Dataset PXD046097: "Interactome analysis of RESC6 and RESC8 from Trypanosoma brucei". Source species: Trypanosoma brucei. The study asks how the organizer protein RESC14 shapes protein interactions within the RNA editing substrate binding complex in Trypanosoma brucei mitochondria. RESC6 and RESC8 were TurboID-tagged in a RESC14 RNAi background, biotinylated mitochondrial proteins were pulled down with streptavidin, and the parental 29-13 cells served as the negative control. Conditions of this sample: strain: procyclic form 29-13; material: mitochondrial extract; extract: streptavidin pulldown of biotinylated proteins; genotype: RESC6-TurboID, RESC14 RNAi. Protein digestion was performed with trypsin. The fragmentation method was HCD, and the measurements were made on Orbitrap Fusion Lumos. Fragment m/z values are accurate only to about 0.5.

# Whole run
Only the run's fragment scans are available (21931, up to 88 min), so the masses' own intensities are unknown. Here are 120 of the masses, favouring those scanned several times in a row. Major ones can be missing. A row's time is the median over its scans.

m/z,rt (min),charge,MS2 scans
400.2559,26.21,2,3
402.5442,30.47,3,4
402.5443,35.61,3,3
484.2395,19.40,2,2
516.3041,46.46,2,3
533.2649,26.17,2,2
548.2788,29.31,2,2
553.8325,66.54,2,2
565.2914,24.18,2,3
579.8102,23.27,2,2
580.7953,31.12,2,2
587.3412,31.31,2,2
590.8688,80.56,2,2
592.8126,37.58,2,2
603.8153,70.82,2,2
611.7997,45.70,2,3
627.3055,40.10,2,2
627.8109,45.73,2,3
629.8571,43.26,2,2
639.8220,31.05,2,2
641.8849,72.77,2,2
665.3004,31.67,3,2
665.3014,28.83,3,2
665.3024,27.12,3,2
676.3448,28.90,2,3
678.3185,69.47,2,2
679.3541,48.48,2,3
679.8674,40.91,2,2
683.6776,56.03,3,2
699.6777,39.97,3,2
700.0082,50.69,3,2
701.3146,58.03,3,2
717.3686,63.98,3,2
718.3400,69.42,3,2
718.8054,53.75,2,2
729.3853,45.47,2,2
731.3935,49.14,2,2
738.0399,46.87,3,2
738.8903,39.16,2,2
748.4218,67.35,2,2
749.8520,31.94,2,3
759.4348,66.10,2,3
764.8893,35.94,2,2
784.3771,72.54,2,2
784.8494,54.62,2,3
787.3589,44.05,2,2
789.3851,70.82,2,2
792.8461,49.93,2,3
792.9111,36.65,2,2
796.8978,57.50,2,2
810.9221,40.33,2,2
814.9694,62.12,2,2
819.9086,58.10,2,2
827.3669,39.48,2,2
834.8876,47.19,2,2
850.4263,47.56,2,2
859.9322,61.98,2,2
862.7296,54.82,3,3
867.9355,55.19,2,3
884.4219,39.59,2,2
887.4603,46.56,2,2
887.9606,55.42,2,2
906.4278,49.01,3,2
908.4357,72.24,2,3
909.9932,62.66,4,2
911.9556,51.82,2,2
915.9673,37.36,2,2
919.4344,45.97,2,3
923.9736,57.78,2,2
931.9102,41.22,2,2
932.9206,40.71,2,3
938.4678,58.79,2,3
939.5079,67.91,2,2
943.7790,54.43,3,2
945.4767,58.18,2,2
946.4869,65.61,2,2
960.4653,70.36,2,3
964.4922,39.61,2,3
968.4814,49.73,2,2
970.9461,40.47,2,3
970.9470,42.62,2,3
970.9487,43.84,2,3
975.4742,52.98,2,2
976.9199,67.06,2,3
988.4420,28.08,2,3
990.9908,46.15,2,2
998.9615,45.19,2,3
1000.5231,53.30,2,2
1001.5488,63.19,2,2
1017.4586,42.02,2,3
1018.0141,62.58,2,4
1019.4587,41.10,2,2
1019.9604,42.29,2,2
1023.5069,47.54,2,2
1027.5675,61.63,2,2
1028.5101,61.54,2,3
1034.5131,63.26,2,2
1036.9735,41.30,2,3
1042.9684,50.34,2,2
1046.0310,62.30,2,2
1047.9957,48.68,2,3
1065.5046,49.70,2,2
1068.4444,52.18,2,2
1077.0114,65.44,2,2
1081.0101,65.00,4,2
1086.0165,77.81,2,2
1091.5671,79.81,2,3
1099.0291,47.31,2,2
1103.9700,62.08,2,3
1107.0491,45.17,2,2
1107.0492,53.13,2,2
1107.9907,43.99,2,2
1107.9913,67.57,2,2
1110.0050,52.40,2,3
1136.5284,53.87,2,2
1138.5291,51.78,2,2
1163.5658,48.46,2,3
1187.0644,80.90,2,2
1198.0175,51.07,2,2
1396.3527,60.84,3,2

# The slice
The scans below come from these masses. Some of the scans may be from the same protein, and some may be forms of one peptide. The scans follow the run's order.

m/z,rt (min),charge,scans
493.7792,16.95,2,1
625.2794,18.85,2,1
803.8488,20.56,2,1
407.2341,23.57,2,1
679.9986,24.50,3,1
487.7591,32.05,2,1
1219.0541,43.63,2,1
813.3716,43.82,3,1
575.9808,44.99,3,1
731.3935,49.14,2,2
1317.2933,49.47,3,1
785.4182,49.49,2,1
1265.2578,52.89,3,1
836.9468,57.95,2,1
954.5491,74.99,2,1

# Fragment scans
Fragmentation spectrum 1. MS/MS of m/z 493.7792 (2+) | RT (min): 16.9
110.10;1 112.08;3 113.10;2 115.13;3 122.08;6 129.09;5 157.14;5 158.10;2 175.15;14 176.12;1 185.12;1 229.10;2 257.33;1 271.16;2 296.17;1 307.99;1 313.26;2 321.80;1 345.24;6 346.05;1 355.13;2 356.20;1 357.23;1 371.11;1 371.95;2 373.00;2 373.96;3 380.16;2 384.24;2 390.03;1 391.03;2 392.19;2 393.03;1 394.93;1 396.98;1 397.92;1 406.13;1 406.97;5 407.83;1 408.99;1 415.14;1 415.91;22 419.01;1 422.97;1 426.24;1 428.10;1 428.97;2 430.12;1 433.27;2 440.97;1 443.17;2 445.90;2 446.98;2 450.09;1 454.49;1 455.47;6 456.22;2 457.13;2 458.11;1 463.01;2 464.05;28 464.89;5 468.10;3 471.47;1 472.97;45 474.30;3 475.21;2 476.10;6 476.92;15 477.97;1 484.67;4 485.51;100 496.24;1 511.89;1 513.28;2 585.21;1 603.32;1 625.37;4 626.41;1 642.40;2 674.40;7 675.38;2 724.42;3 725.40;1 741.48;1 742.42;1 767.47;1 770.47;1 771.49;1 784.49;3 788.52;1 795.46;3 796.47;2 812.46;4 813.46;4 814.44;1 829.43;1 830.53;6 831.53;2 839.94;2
What each peak is: y1 (175.15), y3 (345.24), y4 (474.30), y6 (674.40), y7 (830.53), y7²⁺ (415.91), b2 (313.26), b5 (642.40), y1-H2O (157.14), b5-NH3 (625.37), b6-NH3 (724.42), b7-NH3 (795.46), a1 (129.09), a7 (784.49), b5-NH3 M+1 (626.41), y6 M+1 (675.38), b6-NH3 M+1 (725.40), y7 M+1 (831.53)
Match: RRAEEVAR
Chance of being right: 0.99
Competing matches: none in contention
From: Kinetoplast-associated protein, putative (Tb08.10K10.440, Q57YV4)

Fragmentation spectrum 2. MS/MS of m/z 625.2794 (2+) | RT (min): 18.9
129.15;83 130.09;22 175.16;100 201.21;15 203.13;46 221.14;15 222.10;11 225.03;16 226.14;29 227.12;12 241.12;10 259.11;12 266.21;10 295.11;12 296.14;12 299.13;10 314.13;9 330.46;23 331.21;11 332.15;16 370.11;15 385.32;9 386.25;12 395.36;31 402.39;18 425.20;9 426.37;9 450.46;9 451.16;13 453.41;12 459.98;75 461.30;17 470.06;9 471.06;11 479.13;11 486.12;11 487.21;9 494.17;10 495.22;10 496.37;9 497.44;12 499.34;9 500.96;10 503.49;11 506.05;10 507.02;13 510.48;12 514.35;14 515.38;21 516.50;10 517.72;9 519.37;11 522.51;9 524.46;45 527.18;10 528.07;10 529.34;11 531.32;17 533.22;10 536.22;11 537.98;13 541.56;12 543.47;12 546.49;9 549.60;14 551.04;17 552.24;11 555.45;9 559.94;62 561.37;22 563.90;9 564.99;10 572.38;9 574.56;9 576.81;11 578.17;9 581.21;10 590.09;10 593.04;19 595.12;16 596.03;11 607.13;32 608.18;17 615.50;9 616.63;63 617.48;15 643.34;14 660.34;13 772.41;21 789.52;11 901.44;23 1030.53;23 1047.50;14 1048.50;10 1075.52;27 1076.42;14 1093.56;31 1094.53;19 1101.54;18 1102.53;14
What each peak is: y2 (331.21), y3 (402.39), y4 (531.32), y5 (660.34), y6 (789.52), y6²⁺ (395.36), y7²⁺ (459.98), y8 (1047.50), y8²⁺ (524.46), y9²⁺ (559.94), b2 (203.13), b3 (332.15), b4 (461.30), b9 (1075.52), y3-NH3 (385.32), y4-NH3 (514.35), y5-NH3 (643.34), y6-NH3 (772.41), y9-NH3 (1101.54), b3-H2O (314.13), y1 or a2 (175.16), y7-NH3 or b8-H2O (901.44), p-H2O²⁺ (616.63), y8 M+1 (1048.50), b9 M+1 (1076.42), y9-NH3 M+1 (1102.53)
Match: MAEEEEEARR
Chance of being right: 0.99
Competing matches: none in contention
From: Kinetoplast-associated protein, putative (Tb08.10K10.440, Q57YV4)

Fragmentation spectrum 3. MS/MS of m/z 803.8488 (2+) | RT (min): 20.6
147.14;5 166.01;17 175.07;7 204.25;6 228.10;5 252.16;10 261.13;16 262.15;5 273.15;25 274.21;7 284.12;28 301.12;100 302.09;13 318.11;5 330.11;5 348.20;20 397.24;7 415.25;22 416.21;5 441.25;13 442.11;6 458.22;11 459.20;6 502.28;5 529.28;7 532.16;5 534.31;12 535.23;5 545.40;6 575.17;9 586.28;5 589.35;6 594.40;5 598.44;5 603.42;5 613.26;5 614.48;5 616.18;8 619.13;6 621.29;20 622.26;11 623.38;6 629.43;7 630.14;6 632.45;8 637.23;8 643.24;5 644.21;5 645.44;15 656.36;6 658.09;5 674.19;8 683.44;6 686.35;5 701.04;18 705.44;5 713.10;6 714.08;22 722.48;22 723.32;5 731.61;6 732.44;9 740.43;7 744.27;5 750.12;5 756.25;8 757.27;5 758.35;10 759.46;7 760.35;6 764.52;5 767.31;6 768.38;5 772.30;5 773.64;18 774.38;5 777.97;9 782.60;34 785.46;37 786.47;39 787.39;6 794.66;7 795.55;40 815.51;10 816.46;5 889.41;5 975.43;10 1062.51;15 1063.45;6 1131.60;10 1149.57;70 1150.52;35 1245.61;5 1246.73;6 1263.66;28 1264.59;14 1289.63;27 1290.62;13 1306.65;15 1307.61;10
What each peak is: y1 (147.14), y2 (204.25), y3 (261.13), y4 (348.20), y5 (534.31), y6 (621.29), y7 (758.35), y8 (815.51), y9 (975.43), y10 (1062.51), y11 (1149.57), y11²⁺ (575.17), b2 (301.12), y4-H2O (330.11), y7-H2O (740.43), b2-NH3 (284.12), b5-H2O (613.26), b6-NH3 (774.38), a2 (273.15), y5 M+1 (535.23), y8 M+1 (816.46), y10 M+1 (1063.45), y11 M+1 (1150.52)
Match: YHRSSC(cam)GHSWSGGK selected as M+1
Chance of being right: 0.90
Competing matches: none in contention
From: Filaggrin-2 (FLG2, Q5D862, Homo sapiens), a common contaminant

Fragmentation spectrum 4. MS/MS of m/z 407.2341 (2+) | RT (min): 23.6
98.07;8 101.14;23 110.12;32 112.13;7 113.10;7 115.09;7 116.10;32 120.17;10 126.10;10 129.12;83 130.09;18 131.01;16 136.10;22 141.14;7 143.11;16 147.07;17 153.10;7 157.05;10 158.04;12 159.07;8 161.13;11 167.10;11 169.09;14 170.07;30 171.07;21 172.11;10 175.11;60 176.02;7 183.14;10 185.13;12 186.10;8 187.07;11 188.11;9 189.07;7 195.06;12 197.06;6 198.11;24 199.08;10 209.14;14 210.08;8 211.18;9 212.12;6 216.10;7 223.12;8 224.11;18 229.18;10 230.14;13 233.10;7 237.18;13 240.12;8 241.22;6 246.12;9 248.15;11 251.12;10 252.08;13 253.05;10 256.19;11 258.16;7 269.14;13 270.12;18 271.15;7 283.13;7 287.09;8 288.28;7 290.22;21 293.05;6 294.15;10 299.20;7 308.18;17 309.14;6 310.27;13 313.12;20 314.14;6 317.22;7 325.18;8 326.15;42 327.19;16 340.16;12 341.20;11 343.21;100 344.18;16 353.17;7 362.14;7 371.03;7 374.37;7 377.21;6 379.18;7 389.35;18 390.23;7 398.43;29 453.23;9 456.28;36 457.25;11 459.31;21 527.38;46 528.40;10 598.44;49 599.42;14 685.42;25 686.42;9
What each peak is: y1 (175.11), y2 (246.12), y3 (343.21), y4 (456.28), y5 (527.38), y6 (598.44), y7 (685.42), b2 (216.10), b3 (287.09), y3-H2O (325.18), y3-NH3 (326.15), b2-H2O (198.11), b3-H2O (269.14), b3-NH3 (270.12), b4-H2O (340.16), b5-H2O (453.23), a1 (101.14), p-H2O²⁺ (398.43), y4 M+1 (457.25), y5 M+1 (528.40), y6 M+1 (599.42), y7 M+1 (686.42)
Match: QSAALPAR
Chance of being right: 0.99
Competing matches: none in contention
From: Terminal uridylyltransferase 1 (KRET1, Q8WQX5)

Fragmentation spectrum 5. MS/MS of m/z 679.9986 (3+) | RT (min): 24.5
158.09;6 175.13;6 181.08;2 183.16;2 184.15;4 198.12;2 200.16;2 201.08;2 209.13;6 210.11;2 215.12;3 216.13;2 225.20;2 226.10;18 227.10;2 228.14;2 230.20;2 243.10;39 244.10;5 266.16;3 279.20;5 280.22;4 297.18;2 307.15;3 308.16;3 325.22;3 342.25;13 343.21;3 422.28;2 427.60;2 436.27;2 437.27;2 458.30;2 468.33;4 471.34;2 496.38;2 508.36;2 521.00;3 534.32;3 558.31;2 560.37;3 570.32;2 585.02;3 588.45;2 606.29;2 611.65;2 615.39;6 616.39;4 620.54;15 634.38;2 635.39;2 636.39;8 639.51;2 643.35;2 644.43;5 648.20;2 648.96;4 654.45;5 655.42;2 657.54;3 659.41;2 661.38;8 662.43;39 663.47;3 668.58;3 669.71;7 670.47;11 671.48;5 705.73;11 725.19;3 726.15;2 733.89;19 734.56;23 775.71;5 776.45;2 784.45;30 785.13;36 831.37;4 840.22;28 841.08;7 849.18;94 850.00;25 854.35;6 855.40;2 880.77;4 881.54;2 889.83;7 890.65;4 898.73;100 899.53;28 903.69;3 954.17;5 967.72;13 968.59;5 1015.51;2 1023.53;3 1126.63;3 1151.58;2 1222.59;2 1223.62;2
What each peak is: y1 (175.13), y3 (468.33), y5 (654.45), y11²⁺ (620.54), y13²⁺ (705.73), y14²⁺ (733.89), y15²⁺ (784.45), y16²⁺ (849.18), y17²⁺ (898.73), b2 (243.10), b3 (342.25), b4 (471.34), b2-NH3 (226.10), a2 (215.12), y16-H2O²⁺ or y16-NH3²⁺ (840.22), y5 M+1 (655.42)
Match: NQVETGAVAQGEAEGEHRR
Chance of being right: 0.99
Competing matches: none in contention
From: Kinetoplast-associated protein, putative (Tb08.10K10.440, Q57YV4)

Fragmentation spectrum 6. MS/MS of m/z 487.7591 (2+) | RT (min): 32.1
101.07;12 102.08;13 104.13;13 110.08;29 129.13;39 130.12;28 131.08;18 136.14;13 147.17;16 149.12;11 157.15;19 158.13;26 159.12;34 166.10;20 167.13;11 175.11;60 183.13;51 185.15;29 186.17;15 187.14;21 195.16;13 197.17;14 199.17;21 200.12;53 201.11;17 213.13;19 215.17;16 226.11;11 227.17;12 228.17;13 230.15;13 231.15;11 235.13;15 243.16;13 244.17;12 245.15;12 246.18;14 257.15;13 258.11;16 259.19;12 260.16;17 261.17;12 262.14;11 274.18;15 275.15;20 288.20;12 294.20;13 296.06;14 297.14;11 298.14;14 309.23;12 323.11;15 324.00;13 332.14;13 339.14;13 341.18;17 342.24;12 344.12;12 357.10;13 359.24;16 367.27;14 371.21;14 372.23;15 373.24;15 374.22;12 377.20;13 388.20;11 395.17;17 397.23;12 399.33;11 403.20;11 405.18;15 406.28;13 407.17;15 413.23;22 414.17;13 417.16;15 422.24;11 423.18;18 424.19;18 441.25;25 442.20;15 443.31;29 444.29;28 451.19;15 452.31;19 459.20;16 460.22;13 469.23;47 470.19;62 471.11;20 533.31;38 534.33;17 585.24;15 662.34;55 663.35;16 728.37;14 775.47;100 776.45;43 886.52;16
What each peak is: y1 (175.11), y2 (274.18), y3 (373.24), y4 (533.31), y5 (662.34), y6 (775.47), b2 (200.12), y1-H2O (157.15), y1-NH3 (158.13), y2-NH3 (257.15), b2-NH3 (183.13), b5-NH3 (585.24), y4 M+1 (534.33), y5 M+1 (663.35), y6 M+1 (776.45)
Match: AQLEC(cam)VVR
Chance of being right: 0.99
Competing matches: none in contention
From: Terminal uridylyltransferase 1 (KRET1, Q8WQX5)

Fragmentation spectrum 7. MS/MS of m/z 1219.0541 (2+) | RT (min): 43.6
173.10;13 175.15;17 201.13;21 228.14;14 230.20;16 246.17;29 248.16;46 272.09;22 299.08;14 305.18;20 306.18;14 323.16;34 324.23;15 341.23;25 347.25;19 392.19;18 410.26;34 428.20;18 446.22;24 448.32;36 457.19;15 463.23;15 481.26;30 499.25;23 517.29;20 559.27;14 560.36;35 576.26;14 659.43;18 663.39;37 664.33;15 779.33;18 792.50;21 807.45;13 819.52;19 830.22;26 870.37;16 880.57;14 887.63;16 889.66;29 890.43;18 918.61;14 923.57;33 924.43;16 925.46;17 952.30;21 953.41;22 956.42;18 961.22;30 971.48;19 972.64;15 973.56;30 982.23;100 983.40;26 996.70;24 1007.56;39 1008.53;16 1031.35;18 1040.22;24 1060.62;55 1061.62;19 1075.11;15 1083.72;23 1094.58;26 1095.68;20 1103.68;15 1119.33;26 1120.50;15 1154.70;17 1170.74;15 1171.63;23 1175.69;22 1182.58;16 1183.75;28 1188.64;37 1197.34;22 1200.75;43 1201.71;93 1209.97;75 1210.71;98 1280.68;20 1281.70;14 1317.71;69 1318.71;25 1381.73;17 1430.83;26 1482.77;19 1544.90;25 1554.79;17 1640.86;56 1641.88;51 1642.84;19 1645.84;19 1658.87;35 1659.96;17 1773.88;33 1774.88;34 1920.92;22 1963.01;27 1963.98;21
What each peak is: y2 (248.16), y3 (347.25), y4 (448.32), y6 (663.39), y7 (792.50), y8 (923.57), y9 (1060.62), y10 (1188.64), y11 (1317.71), y11²⁺ (659.43), y12 (1430.83), y13 (1544.90), y14 (1658.87), y14²⁺ (830.22), y15 (1773.88), y15²⁺ (887.63), y16 (1920.92), y16²⁺ (961.22), y17²⁺ (996.70), y18²⁺ (1040.22), y19²⁺ (1083.72), y20²⁺ (1119.33), y21²⁺ (1154.70), b2 (201.13), b3 (272.09), b5 (446.22), b6 (517.29), b7 (664.33), b8 (779.33), b10 (1007.56), b15 (1645.84), y2-H2O (230.20), y10-NH3 (1171.63), b4-H2O (341.23), b5-H2O (428.20), b6-H2O (499.25), a2 (173.10), p-H2O²⁺ (1209.97), y8 M+1 (924.43), b10 M+1 (1008.53), y9 M+1 (1061.62), y11 M+1 (1318.71), y14 M+1 (1659.96)
Match: EAASSAFDNNIEQHMESQTVTK
Chance of being right: 0.99
Competing matches: none in contention
From: Kinetoplast-associated protein, putative (Tb08.10K10.440, Q57YV4)

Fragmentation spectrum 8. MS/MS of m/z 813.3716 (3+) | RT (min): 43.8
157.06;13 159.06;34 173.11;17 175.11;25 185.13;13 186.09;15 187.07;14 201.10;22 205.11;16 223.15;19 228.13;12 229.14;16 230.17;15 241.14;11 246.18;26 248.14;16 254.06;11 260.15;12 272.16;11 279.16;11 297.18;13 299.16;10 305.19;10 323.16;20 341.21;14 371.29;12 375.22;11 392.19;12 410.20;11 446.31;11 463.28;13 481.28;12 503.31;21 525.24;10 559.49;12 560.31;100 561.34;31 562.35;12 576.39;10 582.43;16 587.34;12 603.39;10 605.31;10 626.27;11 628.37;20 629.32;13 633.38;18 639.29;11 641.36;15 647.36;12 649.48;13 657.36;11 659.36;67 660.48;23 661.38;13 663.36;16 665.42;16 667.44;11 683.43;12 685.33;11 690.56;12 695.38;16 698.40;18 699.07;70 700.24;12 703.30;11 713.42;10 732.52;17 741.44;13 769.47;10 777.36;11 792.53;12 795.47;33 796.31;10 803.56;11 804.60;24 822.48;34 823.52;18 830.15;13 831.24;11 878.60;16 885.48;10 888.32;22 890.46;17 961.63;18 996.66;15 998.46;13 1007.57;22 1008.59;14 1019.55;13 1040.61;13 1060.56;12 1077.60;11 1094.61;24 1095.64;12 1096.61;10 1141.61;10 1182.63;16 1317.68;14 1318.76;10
What each peak is: y2 (248.14), y5 (576.39), y6 (663.36), y7 (792.53), y9 (1060.56), y11 (1317.68), y11²⁺ (659.36), y14²⁺ (830.15), y17²⁺ (996.66), b2 (201.10), b3 (272.16), b5 (446.31), b11²⁺ (560.31), a2 (173.11), y11 M+1 (1318.76)
Match: EAASSAFDNNIEQHMESQTVTK selected as M+1
Chance of being right: 0.55
Competing matches: EAASSAFDN(deam)NIEQHMESQTVTK - 0.20; EAASSAFDNN(deam)IEQHMESQTVTK - 0.10
From: Kinetoplast-associated protein, putative (Tb08.10K10.440, Q57YV4)

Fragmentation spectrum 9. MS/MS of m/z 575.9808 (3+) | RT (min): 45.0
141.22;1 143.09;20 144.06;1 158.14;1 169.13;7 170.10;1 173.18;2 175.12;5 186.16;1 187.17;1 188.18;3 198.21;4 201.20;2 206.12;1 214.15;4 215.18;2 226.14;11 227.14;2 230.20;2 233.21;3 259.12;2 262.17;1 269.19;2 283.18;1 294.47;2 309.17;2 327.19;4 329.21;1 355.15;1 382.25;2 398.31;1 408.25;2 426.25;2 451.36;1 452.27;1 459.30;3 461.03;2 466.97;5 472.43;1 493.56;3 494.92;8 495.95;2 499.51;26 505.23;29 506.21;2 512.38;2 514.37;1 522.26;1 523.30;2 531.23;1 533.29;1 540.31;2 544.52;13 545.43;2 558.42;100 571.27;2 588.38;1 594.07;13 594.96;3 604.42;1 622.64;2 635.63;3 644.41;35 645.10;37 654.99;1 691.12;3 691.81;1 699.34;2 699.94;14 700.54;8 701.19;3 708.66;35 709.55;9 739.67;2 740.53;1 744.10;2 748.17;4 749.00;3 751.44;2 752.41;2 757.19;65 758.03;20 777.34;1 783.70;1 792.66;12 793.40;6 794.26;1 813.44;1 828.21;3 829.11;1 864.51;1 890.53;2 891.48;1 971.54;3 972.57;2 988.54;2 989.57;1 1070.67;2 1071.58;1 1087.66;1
What each peak is: y1 (175.12), y3 (459.30), y3²⁺ (230.20), y8²⁺ (494.92), y9²⁺ (544.52), y10²⁺ (594.07), y11²⁺ (644.41), y12²⁺ (708.66), y13²⁺ (757.19), y14²⁺ (792.66), y15²⁺ (828.21), b2 (143.09), b3 (214.15), y8-NH3 (971.54), b11²⁺ or y13³⁺ (505.23), y8-NH3 M+1 (972.57)
Match: AAAPQTVVSALEEQRR
Chance of being right: 0.99
Competing matches: none in contention
From: Kinetoplast-associated protein, putative (Tb08.10K10.440, Q57YV4)

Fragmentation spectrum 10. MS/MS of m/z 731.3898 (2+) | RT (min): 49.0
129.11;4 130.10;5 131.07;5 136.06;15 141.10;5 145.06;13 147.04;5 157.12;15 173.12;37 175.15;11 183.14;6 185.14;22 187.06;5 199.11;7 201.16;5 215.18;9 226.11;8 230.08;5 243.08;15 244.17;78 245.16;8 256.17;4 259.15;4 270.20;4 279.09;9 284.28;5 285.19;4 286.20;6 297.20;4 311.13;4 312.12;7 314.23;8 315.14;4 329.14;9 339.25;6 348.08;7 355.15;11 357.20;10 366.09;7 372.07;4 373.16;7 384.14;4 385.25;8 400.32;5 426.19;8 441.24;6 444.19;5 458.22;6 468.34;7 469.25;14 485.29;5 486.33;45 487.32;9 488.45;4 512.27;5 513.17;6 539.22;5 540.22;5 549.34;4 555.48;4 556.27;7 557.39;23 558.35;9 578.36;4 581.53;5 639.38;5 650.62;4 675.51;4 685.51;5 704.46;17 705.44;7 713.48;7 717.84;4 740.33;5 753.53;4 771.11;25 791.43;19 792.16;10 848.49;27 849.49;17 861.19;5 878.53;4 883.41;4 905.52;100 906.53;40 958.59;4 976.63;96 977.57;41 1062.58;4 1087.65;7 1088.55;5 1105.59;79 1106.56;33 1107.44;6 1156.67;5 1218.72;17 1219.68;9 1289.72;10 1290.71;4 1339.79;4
What each peak is: y1 (175.15), y6 (704.46), y7 (791.43), y8 (848.49), y9 (905.52), y10 (976.63), y11 (1105.59), y12 (1218.72), y13 (1289.72), b2 (173.12), b3 (244.17), b4 (357.20), y1-H2O (157.12), y2-NH3 (259.15), y11-H2O (1087.65), b3-H2O (226.11), b4-H2O (339.25), b9-H2O (740.33), a2 (145.06), a5 (458.22), y4-NH3 or b5-NH3 (469.25), y4 or b5 (486.33), y5 or b6 (557.39), y6 M+1 (705.44), y8 M+1 (849.49), y9 M+1 (906.53), y10 M+1 (977.57), y11 M+1 (1106.56), y12 M+1 (1219.68), y13 M+1 (1290.71)
Match: TAALEAGGSFAPLTR
Chance of being right: 0.99
Competing matches: none in contention
From: Kinetoplast-associated protein, putative (Tb08.10K10.440, Q57YV4)

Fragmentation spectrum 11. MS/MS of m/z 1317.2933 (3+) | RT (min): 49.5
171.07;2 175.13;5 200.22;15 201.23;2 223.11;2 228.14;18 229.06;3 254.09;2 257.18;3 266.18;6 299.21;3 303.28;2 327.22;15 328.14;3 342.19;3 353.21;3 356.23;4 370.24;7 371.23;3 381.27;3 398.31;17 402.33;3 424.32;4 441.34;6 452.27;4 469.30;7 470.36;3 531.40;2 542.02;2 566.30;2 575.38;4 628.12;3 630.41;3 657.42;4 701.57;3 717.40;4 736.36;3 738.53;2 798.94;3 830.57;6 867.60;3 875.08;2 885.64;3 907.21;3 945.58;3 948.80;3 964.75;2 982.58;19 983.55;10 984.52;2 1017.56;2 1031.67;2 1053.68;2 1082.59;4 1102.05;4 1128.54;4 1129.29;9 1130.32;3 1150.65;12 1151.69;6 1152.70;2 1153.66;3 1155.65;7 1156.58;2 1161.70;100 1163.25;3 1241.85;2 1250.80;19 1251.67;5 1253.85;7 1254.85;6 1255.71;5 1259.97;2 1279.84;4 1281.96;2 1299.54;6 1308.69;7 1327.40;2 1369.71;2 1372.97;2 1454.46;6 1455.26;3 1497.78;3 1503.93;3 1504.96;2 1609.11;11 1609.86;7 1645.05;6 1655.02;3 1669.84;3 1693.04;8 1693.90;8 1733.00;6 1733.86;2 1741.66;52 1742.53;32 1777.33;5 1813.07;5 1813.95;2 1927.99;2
What each peak is: y1 (175.13), y2 (303.28), y3 (402.33), y4 (531.40), y5 (630.41), y6 (701.57), y7 (830.57), y9 (1082.59), y10 (1153.66), y12 (1369.71), y13 (1497.78), y17 (1927.99), y19²⁺ (1102.05), y22²⁺ (1250.80), y28²⁺ (1609.11), y30²⁺ (1693.04), y30³⁺ (1129.29), y31²⁺ (1741.66), b2 (228.14), b3 (327.22), b4 (398.31), b5 (469.30), b6 (566.30), b4-NH3 (381.27), b5-NH3 (452.27), b8-NH3 (717.40), a2 (200.22), a3 (299.21)
Match: NIVAAPPAPLVYEDPAEC(cam)DDSEVQDTAHDEAVEVKR
Chance of being right: 0.99
Competing matches: none in contention
From: Kinetoplast-associated protein, putative (Tb08.10K10.440, Q57YV4)

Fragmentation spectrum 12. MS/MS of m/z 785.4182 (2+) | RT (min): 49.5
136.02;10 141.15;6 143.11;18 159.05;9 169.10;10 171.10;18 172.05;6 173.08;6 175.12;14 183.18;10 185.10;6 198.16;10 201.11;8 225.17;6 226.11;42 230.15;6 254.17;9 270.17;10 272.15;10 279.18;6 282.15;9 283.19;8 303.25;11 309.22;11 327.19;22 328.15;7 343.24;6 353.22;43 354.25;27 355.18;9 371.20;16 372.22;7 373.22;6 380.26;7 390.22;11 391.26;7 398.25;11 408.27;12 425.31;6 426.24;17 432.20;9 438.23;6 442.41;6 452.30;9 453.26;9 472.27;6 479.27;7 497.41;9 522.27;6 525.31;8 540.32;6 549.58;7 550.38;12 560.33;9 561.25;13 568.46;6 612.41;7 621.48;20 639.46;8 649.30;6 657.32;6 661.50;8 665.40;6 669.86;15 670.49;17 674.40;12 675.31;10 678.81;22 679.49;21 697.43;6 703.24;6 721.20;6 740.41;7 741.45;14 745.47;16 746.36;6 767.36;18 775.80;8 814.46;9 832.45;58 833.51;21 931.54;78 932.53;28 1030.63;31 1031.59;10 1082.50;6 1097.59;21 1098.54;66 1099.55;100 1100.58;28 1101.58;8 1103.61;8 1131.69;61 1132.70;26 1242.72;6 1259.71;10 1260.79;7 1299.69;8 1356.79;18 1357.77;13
Compared with scan 9, this peptide measures about 156.10 Da lighter. The peaks in common include that scan's b2 and y1. Shifted by that mass: that scan's y3 to 303.25 (y2 here).
What each peak is: y1 (175.12), y2 (303.25), y3 (432.20), y4 (561.25), y5 (674.40), y6 (745.47), y7 (832.45), y8 (931.54), y9 (1030.63), y10 (1131.69), y11 (1259.71), y12 (1356.79), b2 (143.11), b6 (540.32), b7 (639.46), y5-NH3 (657.32), y7-H2O (814.46), y11-NH3 (1242.72), b6-H2O (522.27), b7-H2O or y11-H2O²⁺ (621.48), y6 M+1 (746.36), y7 M+1 (833.51), y8 M+1 (932.53), y9 M+1 (1031.59), y10 M+1 (1132.70), y11 M+1 (1260.79), y12 M+1 (1357.77)
Match: AAAPQTVVSALEEQR
Chance of being right: 0.99
Competing matches: none in contention
From: Kinetoplast-associated protein, putative (Tb08.10K10.440, Q57YV4)

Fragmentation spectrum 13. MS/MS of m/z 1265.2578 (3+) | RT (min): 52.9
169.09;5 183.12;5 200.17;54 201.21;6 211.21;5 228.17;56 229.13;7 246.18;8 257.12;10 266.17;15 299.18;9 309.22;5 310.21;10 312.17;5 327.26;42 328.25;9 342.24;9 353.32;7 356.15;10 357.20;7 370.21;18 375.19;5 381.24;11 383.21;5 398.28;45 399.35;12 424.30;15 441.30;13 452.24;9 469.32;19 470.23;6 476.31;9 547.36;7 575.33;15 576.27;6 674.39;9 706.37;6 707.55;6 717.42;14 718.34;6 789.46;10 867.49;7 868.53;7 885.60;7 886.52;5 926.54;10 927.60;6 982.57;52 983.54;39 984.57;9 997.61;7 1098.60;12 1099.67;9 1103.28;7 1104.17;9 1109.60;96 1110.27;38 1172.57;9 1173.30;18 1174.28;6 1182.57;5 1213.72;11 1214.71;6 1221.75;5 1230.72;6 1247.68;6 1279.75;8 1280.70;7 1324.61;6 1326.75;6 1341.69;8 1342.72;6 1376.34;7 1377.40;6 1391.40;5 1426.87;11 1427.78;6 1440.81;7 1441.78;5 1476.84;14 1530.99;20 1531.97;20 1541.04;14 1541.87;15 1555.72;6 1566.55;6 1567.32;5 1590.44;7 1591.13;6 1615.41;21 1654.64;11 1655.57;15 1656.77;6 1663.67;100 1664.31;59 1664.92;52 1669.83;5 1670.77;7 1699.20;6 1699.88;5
Compared with scan 11, the neutral mass is about 156.11 Da lighter. The peaks in common include scan 11's b2, b3, b4 and b5. Moved by the same mass: scan 11's y3 to 246.18 (y2 here), y4 to 375.19 (y3 here), y7 to 674.39 (y6 here), y9 to 926.54 (y8 here), y10 to 997.61 (y9 here).
What each peak is: y2 (246.18), y3 (375.19), y6 (674.39), y7 (789.46), y8 (926.54), y9 (997.61), y10 (1098.60), y11 (1213.72), y12 (1341.69), y13 (1440.81), y21²⁺ (1172.57), y24²⁺ (1376.34), y27²⁺ (1530.99), y28²⁺ (1566.55), y30²⁺ (1663.67), y30³⁺ (1109.60), b2 (228.17), b3 (327.26), b4 (398.28), b5 (469.32), y12-NH3 (1324.61), b2-NH3 (211.21), b3-H2O (309.22), b3-NH3 (310.21), b4-NH3 (381.24), b5-NH3 (452.24), b8-NH3 (717.42), b21-H2O²⁺ (1104.17), a2 (200.17), a3 (299.18), a4 (370.21), a5 (441.30), b4 M+1 (399.35), b5 M+1 (470.23), b8-NH3 M+1 (718.34), y10 M+1 (1099.67), y11 M+1 (1214.71), y12 M+1 (1342.72), y13 M+1 (1441.78)
Match: NIVAAPPAPLVYEDPAEC(cam)DDSEVQDTAHDEAVEVK
Chance of being right: 0.99
Competing matches: none in contention
From: Kinetoplast-associated protein, putative (Tb08.10K10.440, Q57YV4)

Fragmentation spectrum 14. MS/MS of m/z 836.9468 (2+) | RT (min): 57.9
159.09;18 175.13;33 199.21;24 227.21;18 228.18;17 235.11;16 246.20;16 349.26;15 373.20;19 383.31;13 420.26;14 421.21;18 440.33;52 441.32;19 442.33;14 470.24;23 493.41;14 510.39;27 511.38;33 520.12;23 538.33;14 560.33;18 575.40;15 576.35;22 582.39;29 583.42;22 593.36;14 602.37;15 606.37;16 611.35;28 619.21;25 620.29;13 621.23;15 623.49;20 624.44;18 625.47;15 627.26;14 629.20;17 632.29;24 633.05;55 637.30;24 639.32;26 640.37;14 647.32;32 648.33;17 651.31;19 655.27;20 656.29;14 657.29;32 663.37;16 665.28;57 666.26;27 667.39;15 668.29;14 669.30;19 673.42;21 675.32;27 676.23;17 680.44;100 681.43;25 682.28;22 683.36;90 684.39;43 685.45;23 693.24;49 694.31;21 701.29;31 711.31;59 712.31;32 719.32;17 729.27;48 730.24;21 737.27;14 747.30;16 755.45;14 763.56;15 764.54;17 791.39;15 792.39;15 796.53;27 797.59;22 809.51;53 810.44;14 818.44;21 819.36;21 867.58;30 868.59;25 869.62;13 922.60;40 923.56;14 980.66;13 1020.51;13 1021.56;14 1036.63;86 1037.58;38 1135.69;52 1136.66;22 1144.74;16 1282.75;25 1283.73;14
What each peak is: y1 (175.13), y2 (246.20), y3 (383.31), y4 (470.24), y5 (583.42), y6 (680.44), y7 (809.51), y8 (922.60), y9 (1036.63), y10 (1135.69), y11 (1282.75), b5 (538.33), b6 (637.30), b4-H2O (373.20), y6 M+1 (681.43), y7 M+1 (810.44), y8 M+1 (923.56), y9 M+1 (1037.58), y10 M+1 (1136.66), y11 M+1 (1283.73)
Match: VGFSFVNLEPISHAR
Chance of being right: 0.99
Competing matches: none in contention
From: Terminal uridylyltransferase 1 (KRET1, Q8WQX5)

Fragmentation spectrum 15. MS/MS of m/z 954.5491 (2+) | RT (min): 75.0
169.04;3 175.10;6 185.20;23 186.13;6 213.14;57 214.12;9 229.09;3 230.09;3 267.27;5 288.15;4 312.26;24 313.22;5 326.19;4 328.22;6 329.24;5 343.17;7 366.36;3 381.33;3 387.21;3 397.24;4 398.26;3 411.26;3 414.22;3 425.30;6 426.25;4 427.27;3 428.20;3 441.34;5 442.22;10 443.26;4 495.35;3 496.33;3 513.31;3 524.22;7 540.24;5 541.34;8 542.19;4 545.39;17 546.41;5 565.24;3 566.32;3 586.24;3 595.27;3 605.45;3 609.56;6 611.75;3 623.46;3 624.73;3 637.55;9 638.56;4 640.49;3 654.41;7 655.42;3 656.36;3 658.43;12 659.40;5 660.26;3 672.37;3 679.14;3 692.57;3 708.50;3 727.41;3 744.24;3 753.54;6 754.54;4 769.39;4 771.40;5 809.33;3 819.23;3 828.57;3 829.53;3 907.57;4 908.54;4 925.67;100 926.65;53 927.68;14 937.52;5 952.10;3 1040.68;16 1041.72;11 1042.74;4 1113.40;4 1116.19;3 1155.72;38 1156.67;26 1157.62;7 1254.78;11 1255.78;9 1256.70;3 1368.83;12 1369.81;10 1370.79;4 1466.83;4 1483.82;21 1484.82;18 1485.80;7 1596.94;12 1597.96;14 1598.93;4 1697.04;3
What each peak is: y1 (175.10), y2 (288.15), y3 (387.21), y5 (545.39), y6 (658.43), y8 (828.57), y9 (925.67), y10 (1040.68), y11 (1155.72), y12 (1254.78), y13 (1368.83), y14 (1483.82), y15 (1596.94), b2 (213.14), b3 (312.26), b4 (425.30), b6 (654.41), y6-H2O (640.49), y9-H2O (907.57), y9-NH3 (908.54), y14-NH3 (1466.83), b6-NH3 (637.55), a2 (185.20), y5 M+1 (546.41), b6-NH3 M+1 (638.56), b6 M+1 (655.42), y6 M+1 (659.40), y9 M+1 (926.65), y10 M+1 (1041.72), y11 M+1 (1156.67), y12 M+1 (1255.78), y13 M+1 (1369.81), y14 M+1 (1484.82), y15 M+1 (1597.96)
Match: VLVLDNVDDPGLLGTVLR
Chance of being right: 0.99
Competing matches: none in contention
From: tRNA/rRNA methyltransferase SpoU type domain-containing protein (Tb09.211.3800, Q38DC9)

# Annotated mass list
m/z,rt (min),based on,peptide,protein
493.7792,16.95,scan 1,RRAEEVAR,Tb08.10K10.440
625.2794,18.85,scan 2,MAEEEEEARR,Tb08.10K10.440
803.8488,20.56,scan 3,YHRSSC(cam)GHSWSGGK selected as M+1,"FLG2 of Homo sapiens, a contaminant"
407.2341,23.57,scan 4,QSAALPAR,KRET1
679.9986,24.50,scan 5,NQVETGAVAQGEAEGEHRR,Tb08.10K10.440
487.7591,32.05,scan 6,AQLEC(cam)VVR,KRET1
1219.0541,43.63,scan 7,EAASSAFDNNIEQHMESQTVTK,Tb08.10K10.440
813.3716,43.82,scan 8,EAASSAFDNNIEQHMESQTVTK selected as M+1 (modification uncertain),Tb08.10K10.440
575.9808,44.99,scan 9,AAAPQTVVSALEEQRR,Tb08.10K10.440
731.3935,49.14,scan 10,TAALEAGGSFAPLTR,Tb08.10K10.440
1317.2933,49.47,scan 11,NIVAAPPAPLVYEDPAEC(cam)DDSEVQDTAHDEAVEVKR,Tb08.10K10.440
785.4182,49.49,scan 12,AAAPQTVVSALEEQR,Tb08.10K10.440
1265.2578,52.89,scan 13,NIVAAPPAPLVYEDPAEC(cam)DDSEVQDTAHDEAVEVK,Tb08.10K10.440
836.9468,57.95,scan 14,VGFSFVNLEPISHAR,KRET1
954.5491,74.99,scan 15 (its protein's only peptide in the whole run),VLVLDNVDDPGLLGTVLR,tRNA/rRNA methyltransferase SpoU type domain-containing protein (Q38DC9) (rests on one peptide)

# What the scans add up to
- Scans 1, 2, 5, 7, 8, 9, 10, 11, 12 and 13: 9 peptides of Kinetoplast-associated protein, putative (Tb08.10K10.440, Q57YV4). These scans cover residues 97-118, 154-184, 187-222, 361-379, 417-424 and 748-757 of its 1028 residues.
- Scans 4, 6 and 14: 3 peptides of Terminal uridylyltransferase 1 (KRET1, Q8WQX5). These scans cover residues 278-285, 344-358 and 711-718 of its 976 residues.